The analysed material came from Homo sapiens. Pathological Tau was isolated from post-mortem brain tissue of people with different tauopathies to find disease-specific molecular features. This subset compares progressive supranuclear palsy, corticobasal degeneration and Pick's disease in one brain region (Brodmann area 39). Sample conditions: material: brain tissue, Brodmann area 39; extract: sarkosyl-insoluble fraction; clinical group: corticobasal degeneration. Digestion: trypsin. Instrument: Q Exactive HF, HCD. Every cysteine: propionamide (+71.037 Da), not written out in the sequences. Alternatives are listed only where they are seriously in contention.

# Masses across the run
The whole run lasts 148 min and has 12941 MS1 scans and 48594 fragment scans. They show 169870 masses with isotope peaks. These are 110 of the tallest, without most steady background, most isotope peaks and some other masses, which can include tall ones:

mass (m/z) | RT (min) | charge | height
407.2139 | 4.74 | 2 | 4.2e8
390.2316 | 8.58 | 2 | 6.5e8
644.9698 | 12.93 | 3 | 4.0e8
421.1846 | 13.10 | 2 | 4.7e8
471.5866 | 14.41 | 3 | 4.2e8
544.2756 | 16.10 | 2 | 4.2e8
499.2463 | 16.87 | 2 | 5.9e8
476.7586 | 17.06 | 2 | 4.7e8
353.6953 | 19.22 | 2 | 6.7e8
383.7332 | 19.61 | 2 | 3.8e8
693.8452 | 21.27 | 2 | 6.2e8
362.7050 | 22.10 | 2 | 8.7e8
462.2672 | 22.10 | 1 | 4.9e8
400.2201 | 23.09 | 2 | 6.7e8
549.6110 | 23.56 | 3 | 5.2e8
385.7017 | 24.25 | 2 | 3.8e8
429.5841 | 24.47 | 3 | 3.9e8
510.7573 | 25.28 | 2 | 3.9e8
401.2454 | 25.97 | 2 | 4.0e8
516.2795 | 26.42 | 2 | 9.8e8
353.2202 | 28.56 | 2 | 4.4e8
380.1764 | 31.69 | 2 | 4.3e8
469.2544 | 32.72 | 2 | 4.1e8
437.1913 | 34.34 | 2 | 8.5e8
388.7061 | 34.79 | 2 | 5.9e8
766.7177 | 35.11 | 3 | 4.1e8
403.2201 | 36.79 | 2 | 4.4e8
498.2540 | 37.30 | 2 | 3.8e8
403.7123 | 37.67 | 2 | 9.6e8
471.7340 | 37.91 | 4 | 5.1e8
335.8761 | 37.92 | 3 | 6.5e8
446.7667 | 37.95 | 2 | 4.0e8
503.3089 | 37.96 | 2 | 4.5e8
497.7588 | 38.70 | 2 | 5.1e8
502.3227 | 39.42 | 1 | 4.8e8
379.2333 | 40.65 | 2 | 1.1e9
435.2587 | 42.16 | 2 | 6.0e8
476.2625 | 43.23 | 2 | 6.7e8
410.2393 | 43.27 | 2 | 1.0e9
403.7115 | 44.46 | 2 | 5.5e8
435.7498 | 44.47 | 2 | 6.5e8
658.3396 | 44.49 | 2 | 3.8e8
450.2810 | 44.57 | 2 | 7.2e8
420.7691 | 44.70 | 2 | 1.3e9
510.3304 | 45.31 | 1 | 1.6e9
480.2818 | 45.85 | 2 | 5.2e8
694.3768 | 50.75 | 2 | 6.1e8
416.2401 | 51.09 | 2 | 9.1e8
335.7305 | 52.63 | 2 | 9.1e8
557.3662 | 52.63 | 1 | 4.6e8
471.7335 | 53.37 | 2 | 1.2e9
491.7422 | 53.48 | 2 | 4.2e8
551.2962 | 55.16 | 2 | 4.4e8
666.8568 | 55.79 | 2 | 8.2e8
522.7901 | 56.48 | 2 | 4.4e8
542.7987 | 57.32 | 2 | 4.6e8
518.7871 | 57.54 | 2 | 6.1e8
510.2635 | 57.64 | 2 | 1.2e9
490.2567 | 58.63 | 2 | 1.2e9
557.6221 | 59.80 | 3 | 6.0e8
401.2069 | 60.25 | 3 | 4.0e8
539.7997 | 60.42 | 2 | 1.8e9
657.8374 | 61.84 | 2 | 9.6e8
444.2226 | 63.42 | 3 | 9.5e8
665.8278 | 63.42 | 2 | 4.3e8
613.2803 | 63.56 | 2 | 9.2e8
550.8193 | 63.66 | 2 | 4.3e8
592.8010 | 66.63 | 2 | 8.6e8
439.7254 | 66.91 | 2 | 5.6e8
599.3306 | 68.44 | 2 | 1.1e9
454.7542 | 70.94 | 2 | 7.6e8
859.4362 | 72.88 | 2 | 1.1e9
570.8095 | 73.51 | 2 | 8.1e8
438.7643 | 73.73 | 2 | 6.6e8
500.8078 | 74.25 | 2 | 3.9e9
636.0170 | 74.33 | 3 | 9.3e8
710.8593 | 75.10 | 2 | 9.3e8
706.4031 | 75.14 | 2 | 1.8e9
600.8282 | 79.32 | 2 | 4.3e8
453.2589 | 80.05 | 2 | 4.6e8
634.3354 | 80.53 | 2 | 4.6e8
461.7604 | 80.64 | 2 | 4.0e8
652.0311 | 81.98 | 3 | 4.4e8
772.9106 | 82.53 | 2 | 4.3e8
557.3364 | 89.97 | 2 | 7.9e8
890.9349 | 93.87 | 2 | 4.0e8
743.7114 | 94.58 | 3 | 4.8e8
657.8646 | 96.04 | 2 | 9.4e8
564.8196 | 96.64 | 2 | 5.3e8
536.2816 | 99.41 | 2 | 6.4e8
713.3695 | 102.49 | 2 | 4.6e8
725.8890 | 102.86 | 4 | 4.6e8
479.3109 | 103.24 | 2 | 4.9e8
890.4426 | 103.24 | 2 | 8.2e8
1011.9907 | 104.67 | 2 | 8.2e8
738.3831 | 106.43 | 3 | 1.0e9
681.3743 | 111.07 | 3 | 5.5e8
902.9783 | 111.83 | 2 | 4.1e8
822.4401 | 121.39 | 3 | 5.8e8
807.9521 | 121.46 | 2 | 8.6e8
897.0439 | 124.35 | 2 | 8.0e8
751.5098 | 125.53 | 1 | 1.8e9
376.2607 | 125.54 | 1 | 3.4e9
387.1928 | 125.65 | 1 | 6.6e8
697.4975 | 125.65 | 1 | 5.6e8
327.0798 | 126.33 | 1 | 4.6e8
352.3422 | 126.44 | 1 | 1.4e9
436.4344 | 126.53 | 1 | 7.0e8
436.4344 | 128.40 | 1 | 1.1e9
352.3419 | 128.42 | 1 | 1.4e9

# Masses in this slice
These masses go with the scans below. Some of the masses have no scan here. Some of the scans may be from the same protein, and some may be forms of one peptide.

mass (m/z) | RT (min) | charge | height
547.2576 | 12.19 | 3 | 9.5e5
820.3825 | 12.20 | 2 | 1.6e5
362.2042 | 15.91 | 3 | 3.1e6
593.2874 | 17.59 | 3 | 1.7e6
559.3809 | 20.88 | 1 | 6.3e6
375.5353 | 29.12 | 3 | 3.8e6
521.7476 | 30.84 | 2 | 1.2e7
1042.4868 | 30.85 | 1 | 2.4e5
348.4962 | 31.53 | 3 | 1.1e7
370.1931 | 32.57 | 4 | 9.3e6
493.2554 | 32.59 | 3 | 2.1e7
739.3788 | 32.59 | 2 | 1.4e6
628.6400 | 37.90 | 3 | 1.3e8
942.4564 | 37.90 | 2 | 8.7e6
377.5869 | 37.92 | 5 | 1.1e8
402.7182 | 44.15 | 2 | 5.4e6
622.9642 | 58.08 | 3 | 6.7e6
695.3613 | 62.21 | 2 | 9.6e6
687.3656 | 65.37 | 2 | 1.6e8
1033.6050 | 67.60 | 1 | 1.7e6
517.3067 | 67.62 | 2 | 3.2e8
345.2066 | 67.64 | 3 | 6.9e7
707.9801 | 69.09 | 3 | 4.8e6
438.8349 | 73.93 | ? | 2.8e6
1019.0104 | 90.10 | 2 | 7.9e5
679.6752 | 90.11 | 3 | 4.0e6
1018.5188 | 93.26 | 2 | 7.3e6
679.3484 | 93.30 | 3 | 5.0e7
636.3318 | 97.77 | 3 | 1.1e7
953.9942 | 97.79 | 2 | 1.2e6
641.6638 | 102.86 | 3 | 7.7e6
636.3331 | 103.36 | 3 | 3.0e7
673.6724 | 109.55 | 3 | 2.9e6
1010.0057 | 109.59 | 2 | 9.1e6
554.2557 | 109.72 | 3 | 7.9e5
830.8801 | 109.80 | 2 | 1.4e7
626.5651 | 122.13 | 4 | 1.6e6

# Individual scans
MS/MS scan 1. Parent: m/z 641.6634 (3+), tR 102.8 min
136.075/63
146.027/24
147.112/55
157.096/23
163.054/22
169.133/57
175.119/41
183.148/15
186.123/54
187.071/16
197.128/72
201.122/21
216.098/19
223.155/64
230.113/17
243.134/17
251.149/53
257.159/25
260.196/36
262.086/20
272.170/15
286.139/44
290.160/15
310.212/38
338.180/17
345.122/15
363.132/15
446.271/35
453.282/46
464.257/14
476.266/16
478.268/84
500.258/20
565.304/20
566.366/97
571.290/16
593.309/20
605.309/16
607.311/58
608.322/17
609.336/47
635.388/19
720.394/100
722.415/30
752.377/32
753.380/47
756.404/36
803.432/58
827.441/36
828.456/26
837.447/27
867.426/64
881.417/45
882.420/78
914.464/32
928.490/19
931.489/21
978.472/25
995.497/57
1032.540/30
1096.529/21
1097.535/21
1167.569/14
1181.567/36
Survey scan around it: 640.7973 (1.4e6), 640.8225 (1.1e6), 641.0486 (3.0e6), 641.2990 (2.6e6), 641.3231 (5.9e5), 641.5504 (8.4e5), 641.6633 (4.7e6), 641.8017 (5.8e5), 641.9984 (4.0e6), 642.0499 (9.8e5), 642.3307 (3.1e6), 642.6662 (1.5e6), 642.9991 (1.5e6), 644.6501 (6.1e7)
Top candidate: AGKP(ox)VICATQM(ox)LESMIK (unlikely)
From: Pyruvate kinase PKM (PKM, P14618), if the peptide is right
Assigned peaks: y1 (147.112); b3 (257.159); y2 (260.196); y4 (478.268); internal P(ox)VICA (571.290); y5 (607.311); y6 (720.394); b7 (756.404); y7-CH4SO (803.432); b8 (827.441); y7 (867.426); b9 (928.490); y8-CH4SO (931.489); y9-CH4SO (1032.540); y9 (1096.529); y9 iso1 (1097.535); y10 (1167.569)

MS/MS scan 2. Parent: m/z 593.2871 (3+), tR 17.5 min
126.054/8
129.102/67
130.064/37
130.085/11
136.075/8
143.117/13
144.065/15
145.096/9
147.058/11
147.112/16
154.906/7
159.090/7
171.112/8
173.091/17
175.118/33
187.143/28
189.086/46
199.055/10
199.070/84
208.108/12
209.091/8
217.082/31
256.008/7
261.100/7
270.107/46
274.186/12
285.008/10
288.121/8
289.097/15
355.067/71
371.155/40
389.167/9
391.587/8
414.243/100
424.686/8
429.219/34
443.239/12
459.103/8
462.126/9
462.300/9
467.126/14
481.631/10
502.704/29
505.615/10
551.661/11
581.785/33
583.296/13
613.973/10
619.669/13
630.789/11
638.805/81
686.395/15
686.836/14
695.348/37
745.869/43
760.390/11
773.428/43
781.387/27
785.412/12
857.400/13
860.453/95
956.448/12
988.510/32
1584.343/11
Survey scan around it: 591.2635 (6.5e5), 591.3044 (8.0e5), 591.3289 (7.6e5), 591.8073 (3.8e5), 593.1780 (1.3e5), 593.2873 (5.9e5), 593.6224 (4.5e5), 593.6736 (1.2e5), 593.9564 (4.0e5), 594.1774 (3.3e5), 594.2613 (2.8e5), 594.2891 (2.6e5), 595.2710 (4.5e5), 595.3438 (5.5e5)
Top candidate: DTATLNCQSSGSKPAAR (confident)
From: Cell adhesion molecule 3 (CADM3, Q8N126)
Assigned peaks: internal TA-CO (145.096); internal TA (173.091); y1 (175.118); a2 (189.086); b2-H2O (199.070); b2 (217.082); internal NC-CO (261.100); b3-H2O (270.107); b3 (288.121); internal NC (289.097); b4-H2O (371.155); b4 (389.167); y4 (414.243); y11 2+ (581.785); y12 2+ (638.805); y7 (686.395); y13-NH3 2+ (686.836); y13 2+ (695.348); y14 2+ (745.869); y8 (773.428); y15 2+ (781.387); y9 (860.453); y10 (988.510)

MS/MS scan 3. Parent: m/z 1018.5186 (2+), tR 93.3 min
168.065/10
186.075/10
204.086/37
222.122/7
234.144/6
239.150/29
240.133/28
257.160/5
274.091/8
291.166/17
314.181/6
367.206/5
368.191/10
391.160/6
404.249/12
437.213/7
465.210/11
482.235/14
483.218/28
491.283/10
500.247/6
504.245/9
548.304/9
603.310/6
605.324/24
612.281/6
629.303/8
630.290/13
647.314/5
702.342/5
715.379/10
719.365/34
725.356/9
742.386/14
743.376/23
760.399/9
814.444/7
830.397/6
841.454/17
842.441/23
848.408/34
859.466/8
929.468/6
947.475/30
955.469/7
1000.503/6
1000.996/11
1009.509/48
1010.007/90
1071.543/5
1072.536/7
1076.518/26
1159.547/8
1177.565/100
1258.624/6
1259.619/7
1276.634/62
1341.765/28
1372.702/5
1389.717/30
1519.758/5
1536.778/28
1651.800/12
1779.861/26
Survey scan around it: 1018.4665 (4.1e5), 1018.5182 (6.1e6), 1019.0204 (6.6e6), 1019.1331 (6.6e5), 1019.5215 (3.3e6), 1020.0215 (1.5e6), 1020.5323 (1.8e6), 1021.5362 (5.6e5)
Top candidate: QKGADFLVTEVENGGSLGSK (confident)
From: Pyruvate kinase PKM (PKM, P14618)
Assigned peaks: y2 (234.144); b2-H2O (239.150); b2-NH3 (240.133); b2 (257.160); y3 (291.166); b3 (314.181); b4-H2O (367.206); b4-NH3 (368.191); internal GADF (391.160); y4 (404.249); b5-H2O (482.235); b5-NH3 (483.218); y5 (491.283); b5 (500.247); y6 (548.304); y7 (605.324); b6-H2O (629.303); b6-NH3 (630.290); b6 (647.314); y8-NH3 (702.342); y8 (719.365); b7-H2O (742.386); b7-NH3 (743.376); b7 (760.399); y9-H2O (830.397); b8-H2O (841.454); b8-NH3 (842.441); y9 (848.408); b8 (859.466); y10-H2O (929.468); y10 (947.475); precursor-H2O 2+ (1009.509); precursor-NH3 2+ (1010.007); b10-H2O (1071.543); b10-NH3 (1072.536); y11 (1076.518); y12-H2O (1159.547); y12 (1177.565); y13-H2O (1258.624); y13-NH3 (1259.619); y13 (1276.634); y14-NH3 (1372.702); y14 (1389.717); y15-NH3 (1519.758); y15 (1536.778); y16 (1651.800); y18 (1779.861)

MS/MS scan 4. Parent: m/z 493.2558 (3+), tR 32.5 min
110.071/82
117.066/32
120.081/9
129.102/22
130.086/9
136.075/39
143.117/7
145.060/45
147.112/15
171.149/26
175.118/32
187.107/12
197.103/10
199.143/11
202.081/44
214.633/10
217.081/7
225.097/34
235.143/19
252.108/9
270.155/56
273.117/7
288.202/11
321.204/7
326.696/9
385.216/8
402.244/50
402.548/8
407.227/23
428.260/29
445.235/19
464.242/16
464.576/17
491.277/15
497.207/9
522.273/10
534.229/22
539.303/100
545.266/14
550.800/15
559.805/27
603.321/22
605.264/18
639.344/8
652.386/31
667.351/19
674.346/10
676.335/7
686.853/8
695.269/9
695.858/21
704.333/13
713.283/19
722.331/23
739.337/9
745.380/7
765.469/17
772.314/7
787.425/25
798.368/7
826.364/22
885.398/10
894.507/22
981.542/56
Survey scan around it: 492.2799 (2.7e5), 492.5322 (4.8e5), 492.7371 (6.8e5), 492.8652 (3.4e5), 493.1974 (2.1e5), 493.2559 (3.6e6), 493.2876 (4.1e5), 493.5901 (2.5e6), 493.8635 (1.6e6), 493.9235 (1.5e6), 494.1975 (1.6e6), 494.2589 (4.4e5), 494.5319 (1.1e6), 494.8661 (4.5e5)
Top candidate: SGGASHSELIHNLR (confident)
From: Protein-L-isoaspartate(D-aspartate) O-methyltransferase (PCMT1, P22061)
Assigned peaks: immonium H (110.071); a2 (117.066); b2 (145.060); y1 (175.118); internal SH-CO (197.103); b3 (202.081); internal SE (217.081); internal SH (225.097); internal HN (252.108); y4 2+ (270.155); b4 (273.117); y2 (288.202); y5 2+ (326.696); y3-NH3 (385.216); y3 (402.244); y12 3+ (445.235); y13 3+ (464.242); y13 3+ iso1 (464.576); y8 2+ (491.277); b6 (497.207); y4-NH3 (522.273); y4 (539.303); y9-H2O 2+ (550.800); y9 2+ (559.805); y10 2+ (603.321); y5 (652.386); y12 2+ (667.351); y13-H2O 2+ (686.853); b8-H2O (695.269); y13 2+ (695.858); b8 (713.283); y6 (765.469); a9 (798.368); b9 (826.364); y7 (894.507); y8 (981.542)

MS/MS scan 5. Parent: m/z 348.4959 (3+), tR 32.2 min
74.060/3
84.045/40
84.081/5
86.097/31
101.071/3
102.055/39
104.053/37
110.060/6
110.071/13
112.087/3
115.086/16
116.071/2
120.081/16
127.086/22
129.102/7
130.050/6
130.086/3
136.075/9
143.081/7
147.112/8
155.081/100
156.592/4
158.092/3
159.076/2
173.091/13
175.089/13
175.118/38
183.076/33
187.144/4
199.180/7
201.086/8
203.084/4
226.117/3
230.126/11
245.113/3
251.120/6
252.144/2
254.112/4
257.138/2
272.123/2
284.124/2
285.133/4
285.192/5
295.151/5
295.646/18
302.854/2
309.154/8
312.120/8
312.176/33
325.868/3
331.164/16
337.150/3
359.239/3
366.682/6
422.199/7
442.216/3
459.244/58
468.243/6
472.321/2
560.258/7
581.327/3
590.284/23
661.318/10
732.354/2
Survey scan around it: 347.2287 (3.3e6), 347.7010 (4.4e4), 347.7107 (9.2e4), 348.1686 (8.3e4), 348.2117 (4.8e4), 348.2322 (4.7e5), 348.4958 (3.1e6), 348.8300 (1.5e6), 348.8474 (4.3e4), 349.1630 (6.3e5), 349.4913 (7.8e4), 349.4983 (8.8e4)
Top candidate: EAE(-h2o)AAMFHR (probable)
From: a variant or close relative of Pyruvate kinase PKM (PKM, P14618)
Assigned peaks: immonium E-H2O (84.045); a1 (102.055); immonium M (104.053); immonium H (110.071); immonium R-NH3 (112.087); internal AA-CO (115.086); immonium F (120.081); internal AA (143.081); y2 2+ (156.592); y1-NH3 (158.092); a2 (173.091); internal AM-CO (175.089); y1 (175.118); b2-H2O (183.076); b2 (201.086); internal AM (203.084); y3 2+ (230.126); internal AE(-h2o)A (254.112); internal FH-CO (257.138); a3 (284.124); internal FH (285.133); y2-NH3 (295.151); y4 2+ (295.646); b3 (312.120); y2 (312.176); y5 2+ (331.164); y6 2+ (366.682); y7 2+ (422.199); y3-NH3 (442.216); y3 (459.244); y4 (590.284); y5 (661.318); y6 (732.354)

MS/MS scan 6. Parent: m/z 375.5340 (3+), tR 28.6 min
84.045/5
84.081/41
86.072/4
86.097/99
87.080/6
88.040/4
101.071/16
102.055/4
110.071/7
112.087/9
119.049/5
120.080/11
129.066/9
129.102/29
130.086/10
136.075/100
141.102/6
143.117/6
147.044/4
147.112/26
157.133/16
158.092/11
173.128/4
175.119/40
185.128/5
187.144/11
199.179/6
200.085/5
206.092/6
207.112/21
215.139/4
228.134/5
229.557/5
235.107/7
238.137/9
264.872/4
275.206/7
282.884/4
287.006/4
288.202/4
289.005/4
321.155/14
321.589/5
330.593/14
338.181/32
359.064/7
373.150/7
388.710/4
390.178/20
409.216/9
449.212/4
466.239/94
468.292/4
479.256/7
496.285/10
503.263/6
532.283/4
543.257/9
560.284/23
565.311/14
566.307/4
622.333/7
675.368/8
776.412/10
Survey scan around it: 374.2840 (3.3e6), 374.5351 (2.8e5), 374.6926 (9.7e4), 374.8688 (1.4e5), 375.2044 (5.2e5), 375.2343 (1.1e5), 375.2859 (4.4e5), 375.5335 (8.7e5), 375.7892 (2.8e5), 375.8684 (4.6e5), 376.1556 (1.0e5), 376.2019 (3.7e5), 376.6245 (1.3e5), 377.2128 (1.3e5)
Top candidate: KM(ox)NLGVGAYR (confident)
From: Aspartate aminotransferase, mitochondrial (GOT2, P00505)
Assigned peaks: immonium K-NH3 (84.081); immonium L/I (86.097); internal GA-CO (101.071); immonium R-NH3 (112.087); internal GA (129.066); immonium Y (136.075); y1-NH3 (158.092); y1 (175.119); internal AY-CO (207.112); internal NL (228.134); internal AY (235.107); y2-NH3 (321.155); y2 (338.181); b3-NH3 (373.150); b3 (390.178); y3 (409.216); y4-NH3 (449.212); y4 (466.239); b5-CH4SO (496.285); b4 (503.263); b5-NH3 (543.257); b5 (560.284); y5 (565.311); y6 (622.333)

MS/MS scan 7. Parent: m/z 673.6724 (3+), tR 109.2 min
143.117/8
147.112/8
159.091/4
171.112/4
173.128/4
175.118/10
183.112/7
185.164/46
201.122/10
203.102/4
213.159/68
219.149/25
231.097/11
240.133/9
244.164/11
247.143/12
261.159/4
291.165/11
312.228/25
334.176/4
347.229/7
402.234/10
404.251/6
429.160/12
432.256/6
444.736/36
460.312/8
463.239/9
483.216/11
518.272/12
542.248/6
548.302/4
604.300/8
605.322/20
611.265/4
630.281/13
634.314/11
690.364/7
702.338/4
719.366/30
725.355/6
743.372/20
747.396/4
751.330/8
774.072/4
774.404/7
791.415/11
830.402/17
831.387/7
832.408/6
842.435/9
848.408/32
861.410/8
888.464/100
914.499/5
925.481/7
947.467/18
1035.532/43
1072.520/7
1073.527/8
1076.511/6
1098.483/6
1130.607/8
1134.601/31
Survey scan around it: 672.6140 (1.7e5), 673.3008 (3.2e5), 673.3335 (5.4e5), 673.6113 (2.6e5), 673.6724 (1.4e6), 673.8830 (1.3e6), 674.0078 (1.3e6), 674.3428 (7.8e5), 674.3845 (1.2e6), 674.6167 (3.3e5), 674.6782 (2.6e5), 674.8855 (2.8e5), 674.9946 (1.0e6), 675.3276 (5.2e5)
Against scan 3, the neutral mass is about 17.03 Da lighter. Recurring here: scan 3's y3, y4, y6, y7, y8, y9, y10 and y11. Moved by the same mass: scan 3's b2 to 240.133, b5 to 483.216, b6 to 630.281, b7 to 743.372, b8 to 842.435.
Top candidate: (pyro)-QKGADFLVTEVENGGSLGSK (confident)
From: Pyruvate kinase PKM (PKM, P14618)
Assigned peaks: y1 (147.112); b2 (240.133); y3 (291.165); y4 (404.251); b9-H2O 2+ (463.239); b5 (483.216); y6 (548.302); y7 (605.322); b6 (630.281); y8-NH3 (702.338); y8 (719.366); b7-H2O (725.355); b7 (743.372); y9-H2O (830.402); y9-NH3 (831.387); b8 (842.435); y9 (848.408); b9-H2O (925.481); y10 (947.467); b10 (1072.520); b10 iso1 (1073.527); y11 (1076.511)

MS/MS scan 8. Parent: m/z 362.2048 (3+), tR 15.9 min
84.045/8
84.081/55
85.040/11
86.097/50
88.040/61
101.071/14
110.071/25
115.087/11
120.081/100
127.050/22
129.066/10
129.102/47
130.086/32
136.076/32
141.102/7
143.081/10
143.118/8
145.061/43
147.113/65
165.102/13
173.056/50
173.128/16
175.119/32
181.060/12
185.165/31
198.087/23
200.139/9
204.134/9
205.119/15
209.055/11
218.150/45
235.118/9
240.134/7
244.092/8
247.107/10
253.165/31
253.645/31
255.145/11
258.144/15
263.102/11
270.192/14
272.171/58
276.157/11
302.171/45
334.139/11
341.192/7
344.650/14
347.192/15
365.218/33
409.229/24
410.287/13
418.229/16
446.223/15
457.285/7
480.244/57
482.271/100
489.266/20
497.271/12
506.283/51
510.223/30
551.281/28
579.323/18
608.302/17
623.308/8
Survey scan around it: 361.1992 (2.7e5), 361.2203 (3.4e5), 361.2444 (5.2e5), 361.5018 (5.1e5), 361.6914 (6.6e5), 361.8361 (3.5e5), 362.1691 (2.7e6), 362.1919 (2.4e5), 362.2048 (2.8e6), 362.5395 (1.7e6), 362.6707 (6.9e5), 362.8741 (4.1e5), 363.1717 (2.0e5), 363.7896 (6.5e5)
Top candidate: IRPDPPHPR (confident)
From: Cell adhesion molecule 3 (CADM3, Q8N126)
Assigned peaks: immonium L/I (86.097); immonium D (88.040); immonium H (110.071); y1 (175.119); y3 2+ (205.119); b2-NH3 (253.165); y4 2+ (253.645); y2-NH3 (255.145); b2 (270.192); y2 (272.171); y5 2+ (302.171); y3 (409.229); b4 (482.271); y4 (506.283); b5 (579.323)

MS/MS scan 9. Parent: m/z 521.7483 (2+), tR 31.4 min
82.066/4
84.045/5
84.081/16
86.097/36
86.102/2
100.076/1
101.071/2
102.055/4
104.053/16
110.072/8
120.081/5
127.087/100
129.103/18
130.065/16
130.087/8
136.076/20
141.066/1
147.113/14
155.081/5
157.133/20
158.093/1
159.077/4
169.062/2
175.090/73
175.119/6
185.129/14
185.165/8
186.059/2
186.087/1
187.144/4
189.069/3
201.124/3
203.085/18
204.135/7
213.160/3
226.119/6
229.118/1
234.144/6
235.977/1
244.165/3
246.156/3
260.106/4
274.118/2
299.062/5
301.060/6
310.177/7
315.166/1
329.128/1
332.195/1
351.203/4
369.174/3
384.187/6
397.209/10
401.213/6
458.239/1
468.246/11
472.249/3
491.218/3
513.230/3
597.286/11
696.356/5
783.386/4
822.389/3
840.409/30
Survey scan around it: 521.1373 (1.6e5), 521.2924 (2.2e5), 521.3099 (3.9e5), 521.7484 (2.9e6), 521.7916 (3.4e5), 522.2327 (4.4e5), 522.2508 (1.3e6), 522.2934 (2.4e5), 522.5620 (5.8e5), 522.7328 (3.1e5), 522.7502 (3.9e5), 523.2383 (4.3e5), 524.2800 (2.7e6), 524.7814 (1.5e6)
Top candidate: AMGSVEASYK (confident)
From: a variant or close relative of Pyruvate kinase PKM (PKM, P14618)
Assigned peaks: immonium E-H2O (84.045); immonium K-NH3 (84.081); immonium E (102.055); immonium M (104.053); y1-H2O (129.103); y1-NH3 (130.087); immonium Y (136.076); y1 (147.113); a2 (175.090); b2 (203.085); b3 (260.106); y2 (310.177); b4-H2O (329.128); y3 (397.209); y4 (468.246); precursor-NH3 2+ (513.230); y5 (597.286); y6 (696.356); y7 (783.386); y8 (840.409)

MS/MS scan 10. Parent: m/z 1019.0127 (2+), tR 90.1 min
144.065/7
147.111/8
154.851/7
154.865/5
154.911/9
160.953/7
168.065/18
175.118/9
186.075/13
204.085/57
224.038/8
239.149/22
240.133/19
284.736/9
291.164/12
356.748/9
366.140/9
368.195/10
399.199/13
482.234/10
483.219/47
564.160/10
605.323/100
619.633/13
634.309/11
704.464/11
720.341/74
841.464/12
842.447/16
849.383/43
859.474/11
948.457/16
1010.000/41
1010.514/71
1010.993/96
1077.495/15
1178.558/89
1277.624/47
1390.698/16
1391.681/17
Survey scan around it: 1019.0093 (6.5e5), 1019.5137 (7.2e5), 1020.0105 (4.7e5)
Relative to scan 3, the neutral mass is about 0.99 Da heavier. Shared peaks include scan 3's b8, y3 and y7. Shifted by that mass: scan 3's y8 to 720.341, y9 to 849.383, y10 to 948.457, y11 to 1077.495, y12 to 1178.558.
Top candidate: QKGADFLVTEVEN(deam)GGSLGSK (confident)
From: Pyruvate kinase PKM (PKM, P14618)
Assigned peaks: y1 (147.111); b2-H2O (239.149); b2-NH3 (240.133); y3 (291.164); b4-NH3 (368.195); b5-H2O (482.234); b5-NH3 (483.219); y7 (605.323); y8 (720.341); b8-H2O (841.464); b8-NH3 (842.447); y9 (849.383); b8 (859.474); y10 (948.457); precursor-H2O 2+ (1010.000); precursor-NH3 2+ (1010.514); y11 (1077.495); y12 (1178.558); y13 (1277.624); y14 (1390.698)

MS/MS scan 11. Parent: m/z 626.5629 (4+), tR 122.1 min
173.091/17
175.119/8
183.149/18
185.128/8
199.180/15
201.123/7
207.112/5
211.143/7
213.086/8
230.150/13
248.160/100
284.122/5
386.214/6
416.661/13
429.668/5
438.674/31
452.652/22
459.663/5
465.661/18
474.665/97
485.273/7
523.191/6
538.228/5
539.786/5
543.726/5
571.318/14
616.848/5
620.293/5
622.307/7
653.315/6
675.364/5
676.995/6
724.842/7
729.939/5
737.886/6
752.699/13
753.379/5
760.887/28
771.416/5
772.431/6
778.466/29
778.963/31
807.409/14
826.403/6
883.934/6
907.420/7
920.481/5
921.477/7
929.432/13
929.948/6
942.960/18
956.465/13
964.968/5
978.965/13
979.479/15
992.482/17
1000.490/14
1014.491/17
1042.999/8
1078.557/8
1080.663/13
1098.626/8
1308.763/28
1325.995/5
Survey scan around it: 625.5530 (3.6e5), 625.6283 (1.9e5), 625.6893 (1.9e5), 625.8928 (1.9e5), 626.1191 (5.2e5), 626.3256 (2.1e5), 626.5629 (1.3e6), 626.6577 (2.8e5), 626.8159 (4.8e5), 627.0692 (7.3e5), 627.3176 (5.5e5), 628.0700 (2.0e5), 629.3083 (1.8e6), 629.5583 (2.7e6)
Top candidate: TATESFASDPILYRPVAVALDTK + a calcium ion in place of two protons (+37.947 Da) (site open) (possible)
From: Pyruvate kinase PKM (PKM, P14618), if the peptide is right
Assigned peaks: b2 (173.091); y2-H2O (230.150); y2 (248.160); y11 2+ (616.848); precursor-NH3 4+ (622.307); y13 2+ (729.939); y14 2+ (778.466); y14 2+ iso1 (778.963); b17 2+ (929.432); b18 2+ (978.965); b19 2+ (1014.491)

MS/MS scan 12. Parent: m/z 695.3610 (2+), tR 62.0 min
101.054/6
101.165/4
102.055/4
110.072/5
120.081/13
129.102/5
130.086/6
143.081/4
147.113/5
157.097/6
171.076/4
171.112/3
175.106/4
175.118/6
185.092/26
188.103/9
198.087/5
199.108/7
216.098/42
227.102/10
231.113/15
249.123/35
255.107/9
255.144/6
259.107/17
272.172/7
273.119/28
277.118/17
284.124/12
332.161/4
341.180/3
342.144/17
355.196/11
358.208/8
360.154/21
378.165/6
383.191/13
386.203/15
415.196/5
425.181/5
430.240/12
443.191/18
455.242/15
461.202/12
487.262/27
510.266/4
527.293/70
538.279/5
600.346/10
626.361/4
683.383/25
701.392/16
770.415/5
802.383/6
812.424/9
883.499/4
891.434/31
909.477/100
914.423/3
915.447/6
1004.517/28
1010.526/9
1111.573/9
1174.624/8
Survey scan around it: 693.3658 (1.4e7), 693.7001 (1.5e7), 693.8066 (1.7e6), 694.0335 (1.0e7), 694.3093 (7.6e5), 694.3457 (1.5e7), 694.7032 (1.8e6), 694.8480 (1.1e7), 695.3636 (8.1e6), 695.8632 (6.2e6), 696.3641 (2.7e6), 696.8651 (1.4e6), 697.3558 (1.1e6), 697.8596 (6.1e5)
Top candidate: not identified

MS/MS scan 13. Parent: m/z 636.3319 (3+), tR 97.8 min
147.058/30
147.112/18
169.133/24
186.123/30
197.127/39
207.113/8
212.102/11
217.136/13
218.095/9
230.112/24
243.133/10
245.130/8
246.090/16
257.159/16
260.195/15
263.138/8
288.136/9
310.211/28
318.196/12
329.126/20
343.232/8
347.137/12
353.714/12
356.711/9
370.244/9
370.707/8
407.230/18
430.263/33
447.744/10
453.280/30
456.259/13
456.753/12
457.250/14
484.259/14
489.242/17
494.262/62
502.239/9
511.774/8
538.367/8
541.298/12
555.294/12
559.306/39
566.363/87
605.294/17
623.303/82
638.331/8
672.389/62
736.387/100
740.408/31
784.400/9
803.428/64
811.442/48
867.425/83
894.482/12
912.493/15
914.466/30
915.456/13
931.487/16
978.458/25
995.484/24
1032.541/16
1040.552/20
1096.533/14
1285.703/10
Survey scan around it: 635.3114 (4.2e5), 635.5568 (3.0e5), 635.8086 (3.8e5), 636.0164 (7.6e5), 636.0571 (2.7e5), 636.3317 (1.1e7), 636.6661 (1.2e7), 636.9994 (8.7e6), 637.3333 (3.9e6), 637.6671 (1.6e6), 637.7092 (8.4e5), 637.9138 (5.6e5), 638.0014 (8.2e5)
Top candidate: AGKPVICATQMLESM(ox)IK (confident)
From: Pyruvate kinase PKM (PKM, P14618)
Assigned peaks: y1 (147.112); internal PV-CO (169.133); internal GK (186.123); internal PV (197.127); internal TQ-H2O (212.102); internal ML-CO (217.136); internal CA-CO (218.095); internal TQ (230.112); internal LE (243.133); internal ML (245.130); internal CA (246.090); b3 (257.159); y2 (260.195); internal IC (288.136); internal PVI (310.211); internal CAT-H2O (329.126); y3-CH4SO (343.232); internal CAT (347.137); b7 2+ (370.707); y3 (407.230); y4-CH4SO (430.263); b9-H2O 2+ (447.744); b5 (453.280); b9 2+ (456.753); internal PVIC (484.259); y8-H2O 2+ (489.242); y4 (494.262); b10-H2O 2+ (511.774); a6 (538.367); internal PVICA (555.294); y5-CH4SO (559.306); b6 (566.363); y5-H2O (605.294); y5 (623.303); y6-CH4SO (672.389); y6 (736.387); b7 (740.408); y7-CH4SO (803.428); b8 (811.442); y7 (867.425); b9-H2O (894.482); b9 (912.493); y8-CH4SO (931.487); y8-NH3 (978.458); y8 (995.484); y9-CH4SO (1032.541); b10 (1040.552); y9 (1096.533)

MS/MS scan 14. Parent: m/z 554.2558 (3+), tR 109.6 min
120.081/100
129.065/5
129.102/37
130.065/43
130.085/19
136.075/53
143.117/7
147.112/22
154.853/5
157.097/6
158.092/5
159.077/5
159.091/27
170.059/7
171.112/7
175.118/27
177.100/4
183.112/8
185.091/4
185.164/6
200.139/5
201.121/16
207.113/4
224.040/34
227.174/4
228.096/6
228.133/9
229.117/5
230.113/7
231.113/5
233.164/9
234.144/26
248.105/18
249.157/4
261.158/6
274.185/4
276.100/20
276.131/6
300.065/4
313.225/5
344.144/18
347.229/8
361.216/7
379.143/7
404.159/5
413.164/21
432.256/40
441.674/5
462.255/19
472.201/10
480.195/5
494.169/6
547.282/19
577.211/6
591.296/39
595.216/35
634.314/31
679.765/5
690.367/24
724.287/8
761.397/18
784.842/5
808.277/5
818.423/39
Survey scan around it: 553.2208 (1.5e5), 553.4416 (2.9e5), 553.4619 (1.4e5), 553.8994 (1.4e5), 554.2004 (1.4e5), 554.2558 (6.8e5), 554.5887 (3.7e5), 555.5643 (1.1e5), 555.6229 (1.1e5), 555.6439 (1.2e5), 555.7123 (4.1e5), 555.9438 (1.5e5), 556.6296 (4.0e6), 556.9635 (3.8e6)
Top candidate: TCGFDFTGAVEDISK (confident)
From: Aspartate aminotransferase, mitochondrial (GOT2, P00505)
Assigned peaks: immonium F (120.081); internal GA (129.065); y1-H2O (129.102); y1-NH3 (130.085); internal AV-CO (143.117); y1 (147.112); internal TG (159.077); internal AV (171.112); internal IS-H2O (183.112); internal IS (201.121); internal GAV (228.133); internal VE (229.117); internal TGA (230.113); y2 (234.144); a2 (248.105); b2 (276.100); internal VED (344.144); y3 (347.229); internal CGF (379.143); y4 (462.255); b4 (480.195); internal CGFD (494.169); b5-H2O (577.211); y5 (591.296); b5 (595.216); y6 (690.367); y7 (761.397); y8 (818.423)

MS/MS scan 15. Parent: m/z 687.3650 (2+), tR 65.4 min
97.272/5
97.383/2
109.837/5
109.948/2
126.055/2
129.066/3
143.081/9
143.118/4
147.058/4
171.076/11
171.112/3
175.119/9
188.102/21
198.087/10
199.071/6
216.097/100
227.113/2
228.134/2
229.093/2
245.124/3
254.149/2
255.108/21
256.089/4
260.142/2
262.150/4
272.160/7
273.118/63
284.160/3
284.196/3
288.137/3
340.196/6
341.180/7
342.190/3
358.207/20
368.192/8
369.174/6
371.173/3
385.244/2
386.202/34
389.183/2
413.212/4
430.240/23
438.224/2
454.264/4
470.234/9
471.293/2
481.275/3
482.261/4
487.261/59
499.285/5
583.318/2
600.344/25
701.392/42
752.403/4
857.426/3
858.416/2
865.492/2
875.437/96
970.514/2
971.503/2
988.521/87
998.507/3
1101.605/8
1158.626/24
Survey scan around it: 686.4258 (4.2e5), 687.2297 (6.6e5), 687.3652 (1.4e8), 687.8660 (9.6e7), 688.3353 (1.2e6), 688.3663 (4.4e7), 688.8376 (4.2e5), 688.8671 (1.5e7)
Top candidate: NTGIICTIGPASR (confident)
From: Pyruvate kinase PKM (PKM, P14618)
Assigned peaks: internal GI-CO (143.118); internal GI (171.112); y1 (175.119); a2 (188.102); b2-H2O (198.087); b2-NH3 (199.071); b2 (216.097); a3 (245.124); internal TGI-H2O (254.149); b3-H2O (255.108); b3-NH3 (256.089); internal IC-CO (260.142); y2 (262.150); internal TGI (272.160); b3 (273.118); internal GII (284.196); internal IC (288.137); y7-H2O 2+ (342.190); a4 (358.207); b4-H2O (368.192); b4-NH3 (369.174); internal ICT-H2O (371.173); internal TGII (385.244); b4 (386.202); internal ICT (389.183); y4-NH3 (413.212); y4 (430.240); y8 2+ (438.224); y5-NH3 (470.234); a5 (471.293); b5-H2O (481.275); b5-NH3 (482.261); y5 (487.261); b5 (499.285); y6-NH3 (583.318); y6 (600.344); y7 (701.392); y8-H2O (857.426); y8-NH3 (858.416); y8 (875.437); y9-H2O (970.514); y9-NH3 (971.503); y9 (988.521); y10 (1101.605); y11 (1158.626)

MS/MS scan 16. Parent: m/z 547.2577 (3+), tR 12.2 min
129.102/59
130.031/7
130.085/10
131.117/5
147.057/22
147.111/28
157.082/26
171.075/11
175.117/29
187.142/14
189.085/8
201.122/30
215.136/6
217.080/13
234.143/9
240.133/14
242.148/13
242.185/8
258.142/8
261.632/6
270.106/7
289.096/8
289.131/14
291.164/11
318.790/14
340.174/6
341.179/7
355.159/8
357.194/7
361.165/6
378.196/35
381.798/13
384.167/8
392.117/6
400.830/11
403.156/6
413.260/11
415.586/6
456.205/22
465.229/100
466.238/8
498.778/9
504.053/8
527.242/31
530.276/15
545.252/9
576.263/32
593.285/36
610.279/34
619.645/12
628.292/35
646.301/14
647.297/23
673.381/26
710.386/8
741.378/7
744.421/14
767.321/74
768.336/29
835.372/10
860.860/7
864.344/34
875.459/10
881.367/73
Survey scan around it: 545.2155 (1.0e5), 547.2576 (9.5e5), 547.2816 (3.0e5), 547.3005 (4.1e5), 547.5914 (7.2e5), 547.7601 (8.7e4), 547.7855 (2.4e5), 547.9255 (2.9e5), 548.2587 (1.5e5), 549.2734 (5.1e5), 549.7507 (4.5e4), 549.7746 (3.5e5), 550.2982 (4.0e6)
Top candidate: EKDTATLNCQSSGSK (confident)
From: Cell adhesion molecule 3 (CADM3, Q8N126)
Assigned peaks: y1-H2O (129.102); y1-NH3 (130.085); y1 (147.111); internal TL-CO (187.142); internal DT-CO (189.085); internal TL (215.136); internal DT (217.080); y2 (234.143); b2-H2O (240.133); b2 (258.142); internal NC (289.096); y3 (291.164); b3-H2O (355.159); y4-NH3 (361.165); y4 (378.196); y7 2+ (384.167); b4-H2O (456.205); y5 (465.229); b5-H2O (527.242); b5 (545.252); y6-NH3 (576.263); y6 (593.285); b6-H2O (628.292); b6 (646.301); b7-H2O (741.378); y7 (767.321); y8-NH3 (864.344); y8 (881.367)

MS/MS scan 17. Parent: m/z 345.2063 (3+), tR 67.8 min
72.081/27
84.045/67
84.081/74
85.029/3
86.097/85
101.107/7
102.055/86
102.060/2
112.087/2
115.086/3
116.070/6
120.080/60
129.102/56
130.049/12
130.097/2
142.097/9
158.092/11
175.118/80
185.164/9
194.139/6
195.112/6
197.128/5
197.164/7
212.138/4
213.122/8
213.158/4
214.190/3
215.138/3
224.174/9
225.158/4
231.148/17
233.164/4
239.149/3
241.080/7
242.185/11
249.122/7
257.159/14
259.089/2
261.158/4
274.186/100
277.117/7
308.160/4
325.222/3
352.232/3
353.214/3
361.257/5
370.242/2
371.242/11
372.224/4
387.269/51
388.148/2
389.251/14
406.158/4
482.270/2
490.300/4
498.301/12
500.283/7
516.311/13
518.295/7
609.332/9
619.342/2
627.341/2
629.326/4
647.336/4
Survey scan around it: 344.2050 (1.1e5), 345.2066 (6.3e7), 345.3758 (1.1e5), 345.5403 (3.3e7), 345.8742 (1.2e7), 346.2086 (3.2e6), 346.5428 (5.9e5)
Top candidate: KLFEELVR (confident)
From: a variant or close relative of Pyruvate kinase PKM (PKM, P14618)
Assigned peaks: immonium V (72.081); immonium E-H2O (84.045); immonium K-NH3 (84.081); immonium L/I (86.097); a1 (101.107); immonium E (102.055); immonium R-NH3 (112.087); immonium F (120.080); y1-NH3 (158.092); y1 (175.118); internal LV-CO (185.164); y3 2+ (194.139); internal LV (213.158); a2 (214.190); b2-H2O (224.174); b2-NH3 (225.158); internal LF-CO (233.164); internal EE-H2O (241.080); b2 (242.185); internal FE-CO (249.122); y2-NH3 (257.159); internal EE (259.089); internal LF (261.158); y2 (274.186); internal FE (277.117); a3 (361.257); y3-NH3 (370.242); b3-H2O (371.242); b3-NH3 (372.224); y3 (387.269); internal FEE-H2O (388.148); b3 (389.251); internal FEE (406.158); a4 (490.300); y4-H2O (498.301); b4-H2O (500.283); y4 (516.311); b4 (518.295); a5 (619.342); y5-H2O (627.341); b5-H2O (629.326); b5 (647.336)

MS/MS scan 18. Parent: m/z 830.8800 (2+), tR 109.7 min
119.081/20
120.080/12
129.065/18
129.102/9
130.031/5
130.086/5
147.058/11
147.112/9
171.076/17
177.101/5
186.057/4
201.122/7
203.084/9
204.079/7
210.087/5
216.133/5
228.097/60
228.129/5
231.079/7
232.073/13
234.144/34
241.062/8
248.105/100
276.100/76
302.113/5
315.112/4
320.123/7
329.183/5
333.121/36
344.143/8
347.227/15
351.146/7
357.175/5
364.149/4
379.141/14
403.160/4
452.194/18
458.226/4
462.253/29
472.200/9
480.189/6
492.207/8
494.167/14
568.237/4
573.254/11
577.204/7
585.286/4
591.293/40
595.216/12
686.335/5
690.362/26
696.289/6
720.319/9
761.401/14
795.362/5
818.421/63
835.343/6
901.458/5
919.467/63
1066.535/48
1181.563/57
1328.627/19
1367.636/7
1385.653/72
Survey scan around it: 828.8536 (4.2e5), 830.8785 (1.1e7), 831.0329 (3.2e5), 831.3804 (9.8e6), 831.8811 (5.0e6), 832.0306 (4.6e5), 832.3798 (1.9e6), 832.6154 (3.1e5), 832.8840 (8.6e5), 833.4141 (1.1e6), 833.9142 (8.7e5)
Same neutral mass as scan 14, in a different charge state and at about the same time. Recurring here: scan 14's y1, y2, y3, y4, y5, y6, y7 and y8.
Top candidate: TCGFDFTGAVEDISK (confident)
From: Aspartate aminotransferase, mitochondrial (GOT2, P00505)
Assigned peaks: immonium F (120.080); internal GA (129.065); y1-H2O (129.102); y1-NH3 (130.086); y1 (147.112); internal IS (201.122); internal CG-CO (204.079); y2-H2O (216.133); internal CG (232.073); y2 (234.144); a2 (248.105); b2 (276.100); b3-H2O (315.112); internal GFD (320.123); internal TGAV (329.183); b3 (333.121); internal VED (344.143); y3 (347.227); internal GAVE (357.175); internal DFT (364.149); internal CGF (379.141); a4 (452.194); y4 (462.253); b4 (480.189); internal CGFD (494.167); b5-H2O (577.204); y5 (591.293); b5 (595.216); y6 (690.362); y7 (761.401); y8 (818.421); y9-H2O (901.458); y9 (919.467); y10 (1066.535); y11 (1181.563); y12 (1328.627); y13-H2O (1367.636); y13 (1385.653)

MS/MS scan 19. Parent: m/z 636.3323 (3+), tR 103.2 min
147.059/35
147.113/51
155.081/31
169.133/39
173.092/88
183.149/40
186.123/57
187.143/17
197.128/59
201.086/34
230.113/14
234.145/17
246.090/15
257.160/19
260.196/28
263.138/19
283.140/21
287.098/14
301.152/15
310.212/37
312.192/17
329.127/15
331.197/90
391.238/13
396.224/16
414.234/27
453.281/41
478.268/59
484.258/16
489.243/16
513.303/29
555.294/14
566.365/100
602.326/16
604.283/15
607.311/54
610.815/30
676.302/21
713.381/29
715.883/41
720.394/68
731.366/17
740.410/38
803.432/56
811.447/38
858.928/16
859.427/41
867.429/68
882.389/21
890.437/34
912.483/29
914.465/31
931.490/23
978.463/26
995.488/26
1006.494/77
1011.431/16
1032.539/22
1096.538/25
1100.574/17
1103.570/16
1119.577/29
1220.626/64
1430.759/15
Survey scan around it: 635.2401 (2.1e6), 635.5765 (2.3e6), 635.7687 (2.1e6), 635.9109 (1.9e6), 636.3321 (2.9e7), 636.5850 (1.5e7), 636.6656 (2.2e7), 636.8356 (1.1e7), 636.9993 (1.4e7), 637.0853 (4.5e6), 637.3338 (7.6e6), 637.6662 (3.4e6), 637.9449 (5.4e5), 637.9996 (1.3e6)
Same precursor as scan 13, but 5 min later. A modification may sit on another residue here, which would move the fragments between the two sites. The peaks in common include scan 13's b6, b7, b8, y1, y2, y7, y8 and y9.
Top candidate: AGKPVICATQM(ox)LESMIK (confident)
From: Pyruvate kinase PKM (PKM, P14618)
Assigned peaks: y1 (147.113); b3 (257.160); y2 (260.196); internal ATQ-H2O (283.140); internal ATQ (301.152); internal PVI (310.212); y3 (391.238); b5 (453.281); y4 (478.268); internal PVIC (484.258); y8-H2O 2+ (489.243); internal PVICA (555.294); b6 (566.365); y5 (607.311); y6 (720.394); b7 (740.410); y7-CH4SO (803.432); b8 (811.447); y7 (867.429); y8-CH4SO (931.490); y8-NH3 (978.463); y8 (995.488); y9-CH4SO (1032.539); y9 (1096.538); y10-CH4SO (1103.570)

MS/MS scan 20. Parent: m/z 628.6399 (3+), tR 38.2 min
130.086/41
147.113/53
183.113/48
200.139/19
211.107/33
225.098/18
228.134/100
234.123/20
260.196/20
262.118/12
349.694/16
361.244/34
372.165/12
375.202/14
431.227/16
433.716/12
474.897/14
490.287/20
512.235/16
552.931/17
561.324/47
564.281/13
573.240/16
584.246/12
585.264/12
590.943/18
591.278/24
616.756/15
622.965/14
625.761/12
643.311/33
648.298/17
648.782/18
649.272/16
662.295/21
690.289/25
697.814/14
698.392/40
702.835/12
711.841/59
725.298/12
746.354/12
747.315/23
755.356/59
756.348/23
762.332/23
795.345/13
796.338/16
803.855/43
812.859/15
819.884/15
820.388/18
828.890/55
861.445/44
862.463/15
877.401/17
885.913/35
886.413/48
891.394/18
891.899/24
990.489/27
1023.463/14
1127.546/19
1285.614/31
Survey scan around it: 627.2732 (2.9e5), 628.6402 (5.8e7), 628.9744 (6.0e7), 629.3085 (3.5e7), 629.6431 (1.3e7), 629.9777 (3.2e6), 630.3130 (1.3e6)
Top candidate: LNFSHGTHEYHAETIK (confident)
From: Pyruvate kinase PKM (PKM, P14618)
Assigned peaks: y1-NH3 (130.086); y1 (147.113); a2 (200.139); b2-NH3 (211.107); internal SH (225.098); b2 (228.134); internal NF-CO (234.123); y2 (260.196); internal NF (262.118); y6 2+ (349.694); y3 (361.244); internal FSH (372.165); b3 (375.202); y7 2+ (431.227); y4 (490.287); b9 2+ (512.235); y14 3+ (552.931); y5 (561.324); y9 2+ (564.281); y15 3+ (590.943); y15 3+ iso1 (591.278); precursor-NH3 3+ (622.965); y11 2+ (643.311); b11 2+ (662.295); b12 2+ (697.814); y12-H2O 2+ (702.835); y12 2+ (711.841); y13-H2O 2+ (746.354); y13 2+ (755.356); b13 2+ (762.332); b14-H2O 2+ (803.855); b14 2+ (812.859); y14-H2O 2+ (819.884); y14-H2O 2+ iso1 (820.388); y14 2+ (828.890); y7 (861.445); b8-NH3 (877.401); y15 2+ (885.913); y15 2+ iso1 (886.413); y8 (990.489); b9 (1023.463); y9 (1127.546); y11 (1285.614)

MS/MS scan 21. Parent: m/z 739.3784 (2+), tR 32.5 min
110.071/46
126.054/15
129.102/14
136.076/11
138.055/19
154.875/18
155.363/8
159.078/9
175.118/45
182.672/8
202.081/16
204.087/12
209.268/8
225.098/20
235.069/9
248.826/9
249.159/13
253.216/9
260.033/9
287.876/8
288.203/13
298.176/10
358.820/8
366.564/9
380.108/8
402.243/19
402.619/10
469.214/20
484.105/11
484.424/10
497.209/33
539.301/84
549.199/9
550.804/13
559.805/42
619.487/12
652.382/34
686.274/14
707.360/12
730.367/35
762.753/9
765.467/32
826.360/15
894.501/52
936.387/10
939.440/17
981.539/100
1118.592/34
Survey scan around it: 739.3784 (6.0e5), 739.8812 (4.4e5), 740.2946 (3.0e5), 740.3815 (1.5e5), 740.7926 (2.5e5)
The same neutral mass as scan 4, in a different charge state and at about the same time. The peaks in common include that scan's y2, y3, y4, y5, y6, y7, y8 and y9 2+.
Top candidate: SGGASHSELIHNLR (confident)
From: Protein-L-isoaspartate(D-aspartate) O-methyltransferase (PCMT1, P22061)
Assigned peaks: immonium H (110.071); y1 (175.118); b3 (202.081); internal SH (225.098); y2 (288.203); y3 (402.243); a6 (469.214); b6 (497.209); y4 (539.301); y9-H2O 2+ (550.804); y9 2+ (559.805); y5 (652.382); precursor-H2O 2+ (730.367); y6 (765.467); b9 (826.360); y7 (894.501); b10 (939.440); y8 (981.539); y9 (1118.592)

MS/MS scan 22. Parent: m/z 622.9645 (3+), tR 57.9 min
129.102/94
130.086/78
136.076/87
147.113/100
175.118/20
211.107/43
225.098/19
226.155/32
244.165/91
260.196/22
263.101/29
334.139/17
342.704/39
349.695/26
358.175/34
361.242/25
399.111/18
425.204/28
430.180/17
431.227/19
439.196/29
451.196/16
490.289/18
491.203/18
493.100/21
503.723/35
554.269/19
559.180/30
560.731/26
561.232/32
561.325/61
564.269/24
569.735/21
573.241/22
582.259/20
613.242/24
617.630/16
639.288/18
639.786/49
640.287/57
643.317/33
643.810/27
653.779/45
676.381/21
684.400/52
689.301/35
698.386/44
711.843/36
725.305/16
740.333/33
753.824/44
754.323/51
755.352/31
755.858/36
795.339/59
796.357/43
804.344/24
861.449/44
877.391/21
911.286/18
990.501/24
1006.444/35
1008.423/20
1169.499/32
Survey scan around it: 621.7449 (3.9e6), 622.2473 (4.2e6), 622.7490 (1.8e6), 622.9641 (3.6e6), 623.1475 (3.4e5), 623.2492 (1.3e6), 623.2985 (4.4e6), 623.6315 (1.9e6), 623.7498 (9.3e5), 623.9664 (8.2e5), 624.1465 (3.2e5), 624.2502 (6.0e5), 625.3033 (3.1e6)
Relative to scan 20, this peptide measures about 17.03 Da lighter. Shared peaks include that scan's y6 2+, y7, y7 2+, y8, y9 2+, y11 2+, y12 2+ and y13 2+. Moved by the same mass, divided by the ion's charge: that scan's b2 to 211.107, b3 to 358.175, b9 to 1006.444, b9 2+ to 503.723, b11 2+ to 653.779.
Top candidate: LN(-nh3)FSHGTHEYHAETIK (likely)
From: Pyruvate kinase PKM (PKM, P14618), if the peptide is right
Assigned peaks: y1-H2O (129.102); y1-NH3 (130.086); immonium Y (136.076); y1 (147.113); b2 (211.107); internal SH (225.098); y2 (260.196); y6 2+ (349.695); b3 (358.175); y3 (361.242); y7 2+ (431.227); b8 2+ (439.196); y4 (490.289); b9 2+ (503.723); a5 (554.269); y5 (561.325); y9 2+ (564.269); b5 (582.259); b6 (639.288); y11 2+ (643.317); b11 2+ (653.779); b12 2+ (689.301); y6 (698.386); y12 2+ (711.843); b7 (740.333); b13 2+ (753.824); b13 2+ iso1 (754.323); y13 2+ (755.352); y13 2+ iso1 (755.858); b14-H2O 2+ (795.339); b14 2+ (804.344); y7 (861.449); b8 (877.391); y8 (990.501); b9 (1006.444); b10 (1169.499)

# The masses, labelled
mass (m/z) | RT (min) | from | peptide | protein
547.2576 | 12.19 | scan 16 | EKDTATLNCQSSGSK | CADM3
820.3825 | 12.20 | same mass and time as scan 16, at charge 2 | EKDTATLNCQSSGSK | CADM3
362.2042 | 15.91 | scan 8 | IRPDPPHPR | CADM3
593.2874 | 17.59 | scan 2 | DTATLNCQSSGSKPAAR | CADM3
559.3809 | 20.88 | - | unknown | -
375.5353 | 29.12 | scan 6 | KM(ox)NLGVGAYR | GOT2
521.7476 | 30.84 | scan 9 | AMGSVEASYK | a variant or close relative of PKM
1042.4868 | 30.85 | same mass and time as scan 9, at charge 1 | AMGSVEASYK | a variant or close relative of PKM
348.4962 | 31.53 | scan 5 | EAE(-h2o)AAMFHR | a variant or close relative of PKM
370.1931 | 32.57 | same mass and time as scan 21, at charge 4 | SGGASHSELIHNLR | PCMT1
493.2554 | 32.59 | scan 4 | SGGASHSELIHNLR | PCMT1
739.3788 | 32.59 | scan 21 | SGGASHSELIHNLR | PCMT1
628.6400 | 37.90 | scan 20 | LNFSHGTHEYHAETIK | PKM
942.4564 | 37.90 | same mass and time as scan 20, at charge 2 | LNFSHGTHEYHAETIK | PKM
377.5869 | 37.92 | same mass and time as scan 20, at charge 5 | LNFSHGTHEYHAETIK | PKM
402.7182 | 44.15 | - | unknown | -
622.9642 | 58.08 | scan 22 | LN(-nh3)FSHGTHEYHAETIK (uncertain) | PKM, if the peptide is right
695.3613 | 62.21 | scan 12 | unknown | -
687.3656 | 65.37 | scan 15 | NTGIICTIGPASR | PKM
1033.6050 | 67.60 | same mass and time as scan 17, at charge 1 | KLFEELVR | a variant or close relative of PKM
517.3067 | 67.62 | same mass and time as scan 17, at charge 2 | KLFEELVR | a variant or close relative of PKM
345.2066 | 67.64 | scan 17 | KLFEELVR | a variant or close relative of PKM
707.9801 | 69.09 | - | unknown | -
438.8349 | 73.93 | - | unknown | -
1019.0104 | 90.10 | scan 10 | QKGADFLVTEVEN(deam)GGSLGSK | PKM
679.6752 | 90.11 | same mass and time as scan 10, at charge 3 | QKGADFLVTEVEN(deam)GGSLGSK | PKM
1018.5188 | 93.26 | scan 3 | QKGADFLVTEVENGGSLGSK | PKM
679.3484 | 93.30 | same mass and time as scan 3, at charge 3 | QKGADFLVTEVENGGSLGSK | PKM
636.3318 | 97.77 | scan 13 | AGKPVICATQMLESM(ox)IK | PKM
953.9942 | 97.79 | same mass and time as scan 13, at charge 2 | AGKPVICATQMLESM(ox)IK | PKM
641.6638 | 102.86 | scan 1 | AGKP(ox)VICATQM(ox)LESMIK (only a guess) | PKM, if the peptide is right
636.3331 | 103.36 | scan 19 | AGKPVICATQM(ox)LESMIK | PKM
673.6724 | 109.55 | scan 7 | (pyro)-QKGADFLVTEVENGGSLGSK | PKM
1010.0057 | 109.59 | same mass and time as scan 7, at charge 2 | (pyro)-QKGADFLVTEVENGGSLGSK | PKM
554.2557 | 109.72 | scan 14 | TCGFDFTGAVEDISK | GOT2
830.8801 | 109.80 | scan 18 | TCGFDFTGAVEDISK | GOT2
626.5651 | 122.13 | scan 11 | TATESFASDPILYRPVAVALDTK, carrying a calcium ion in place of two protons (+37.947 Da) at an undetermined site (only a guess) | PKM, if the peptide is right

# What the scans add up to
- Scans 2, 8 and 16: 3 peptides of Cell adhesion molecule 3 (CADM3, Q8N126). These scans cover residues 144-162 and 237-245 of its 398 residues.
- Scans 3, 5, 7, 9, 10, 13, 15, 17, 19 and 20: 7 peptides of Pyruvate kinase PKM (PKM, P14618) or of its close relatives. Scans 1, 11 and 22 may belong here too.
- Scans 6, 14 and 18: 2 peptides of Aspartate aminotransferase, mitochondrial (GOT2, P00505). These scans cover residues 59-68 and 186-200 of its 430 residues.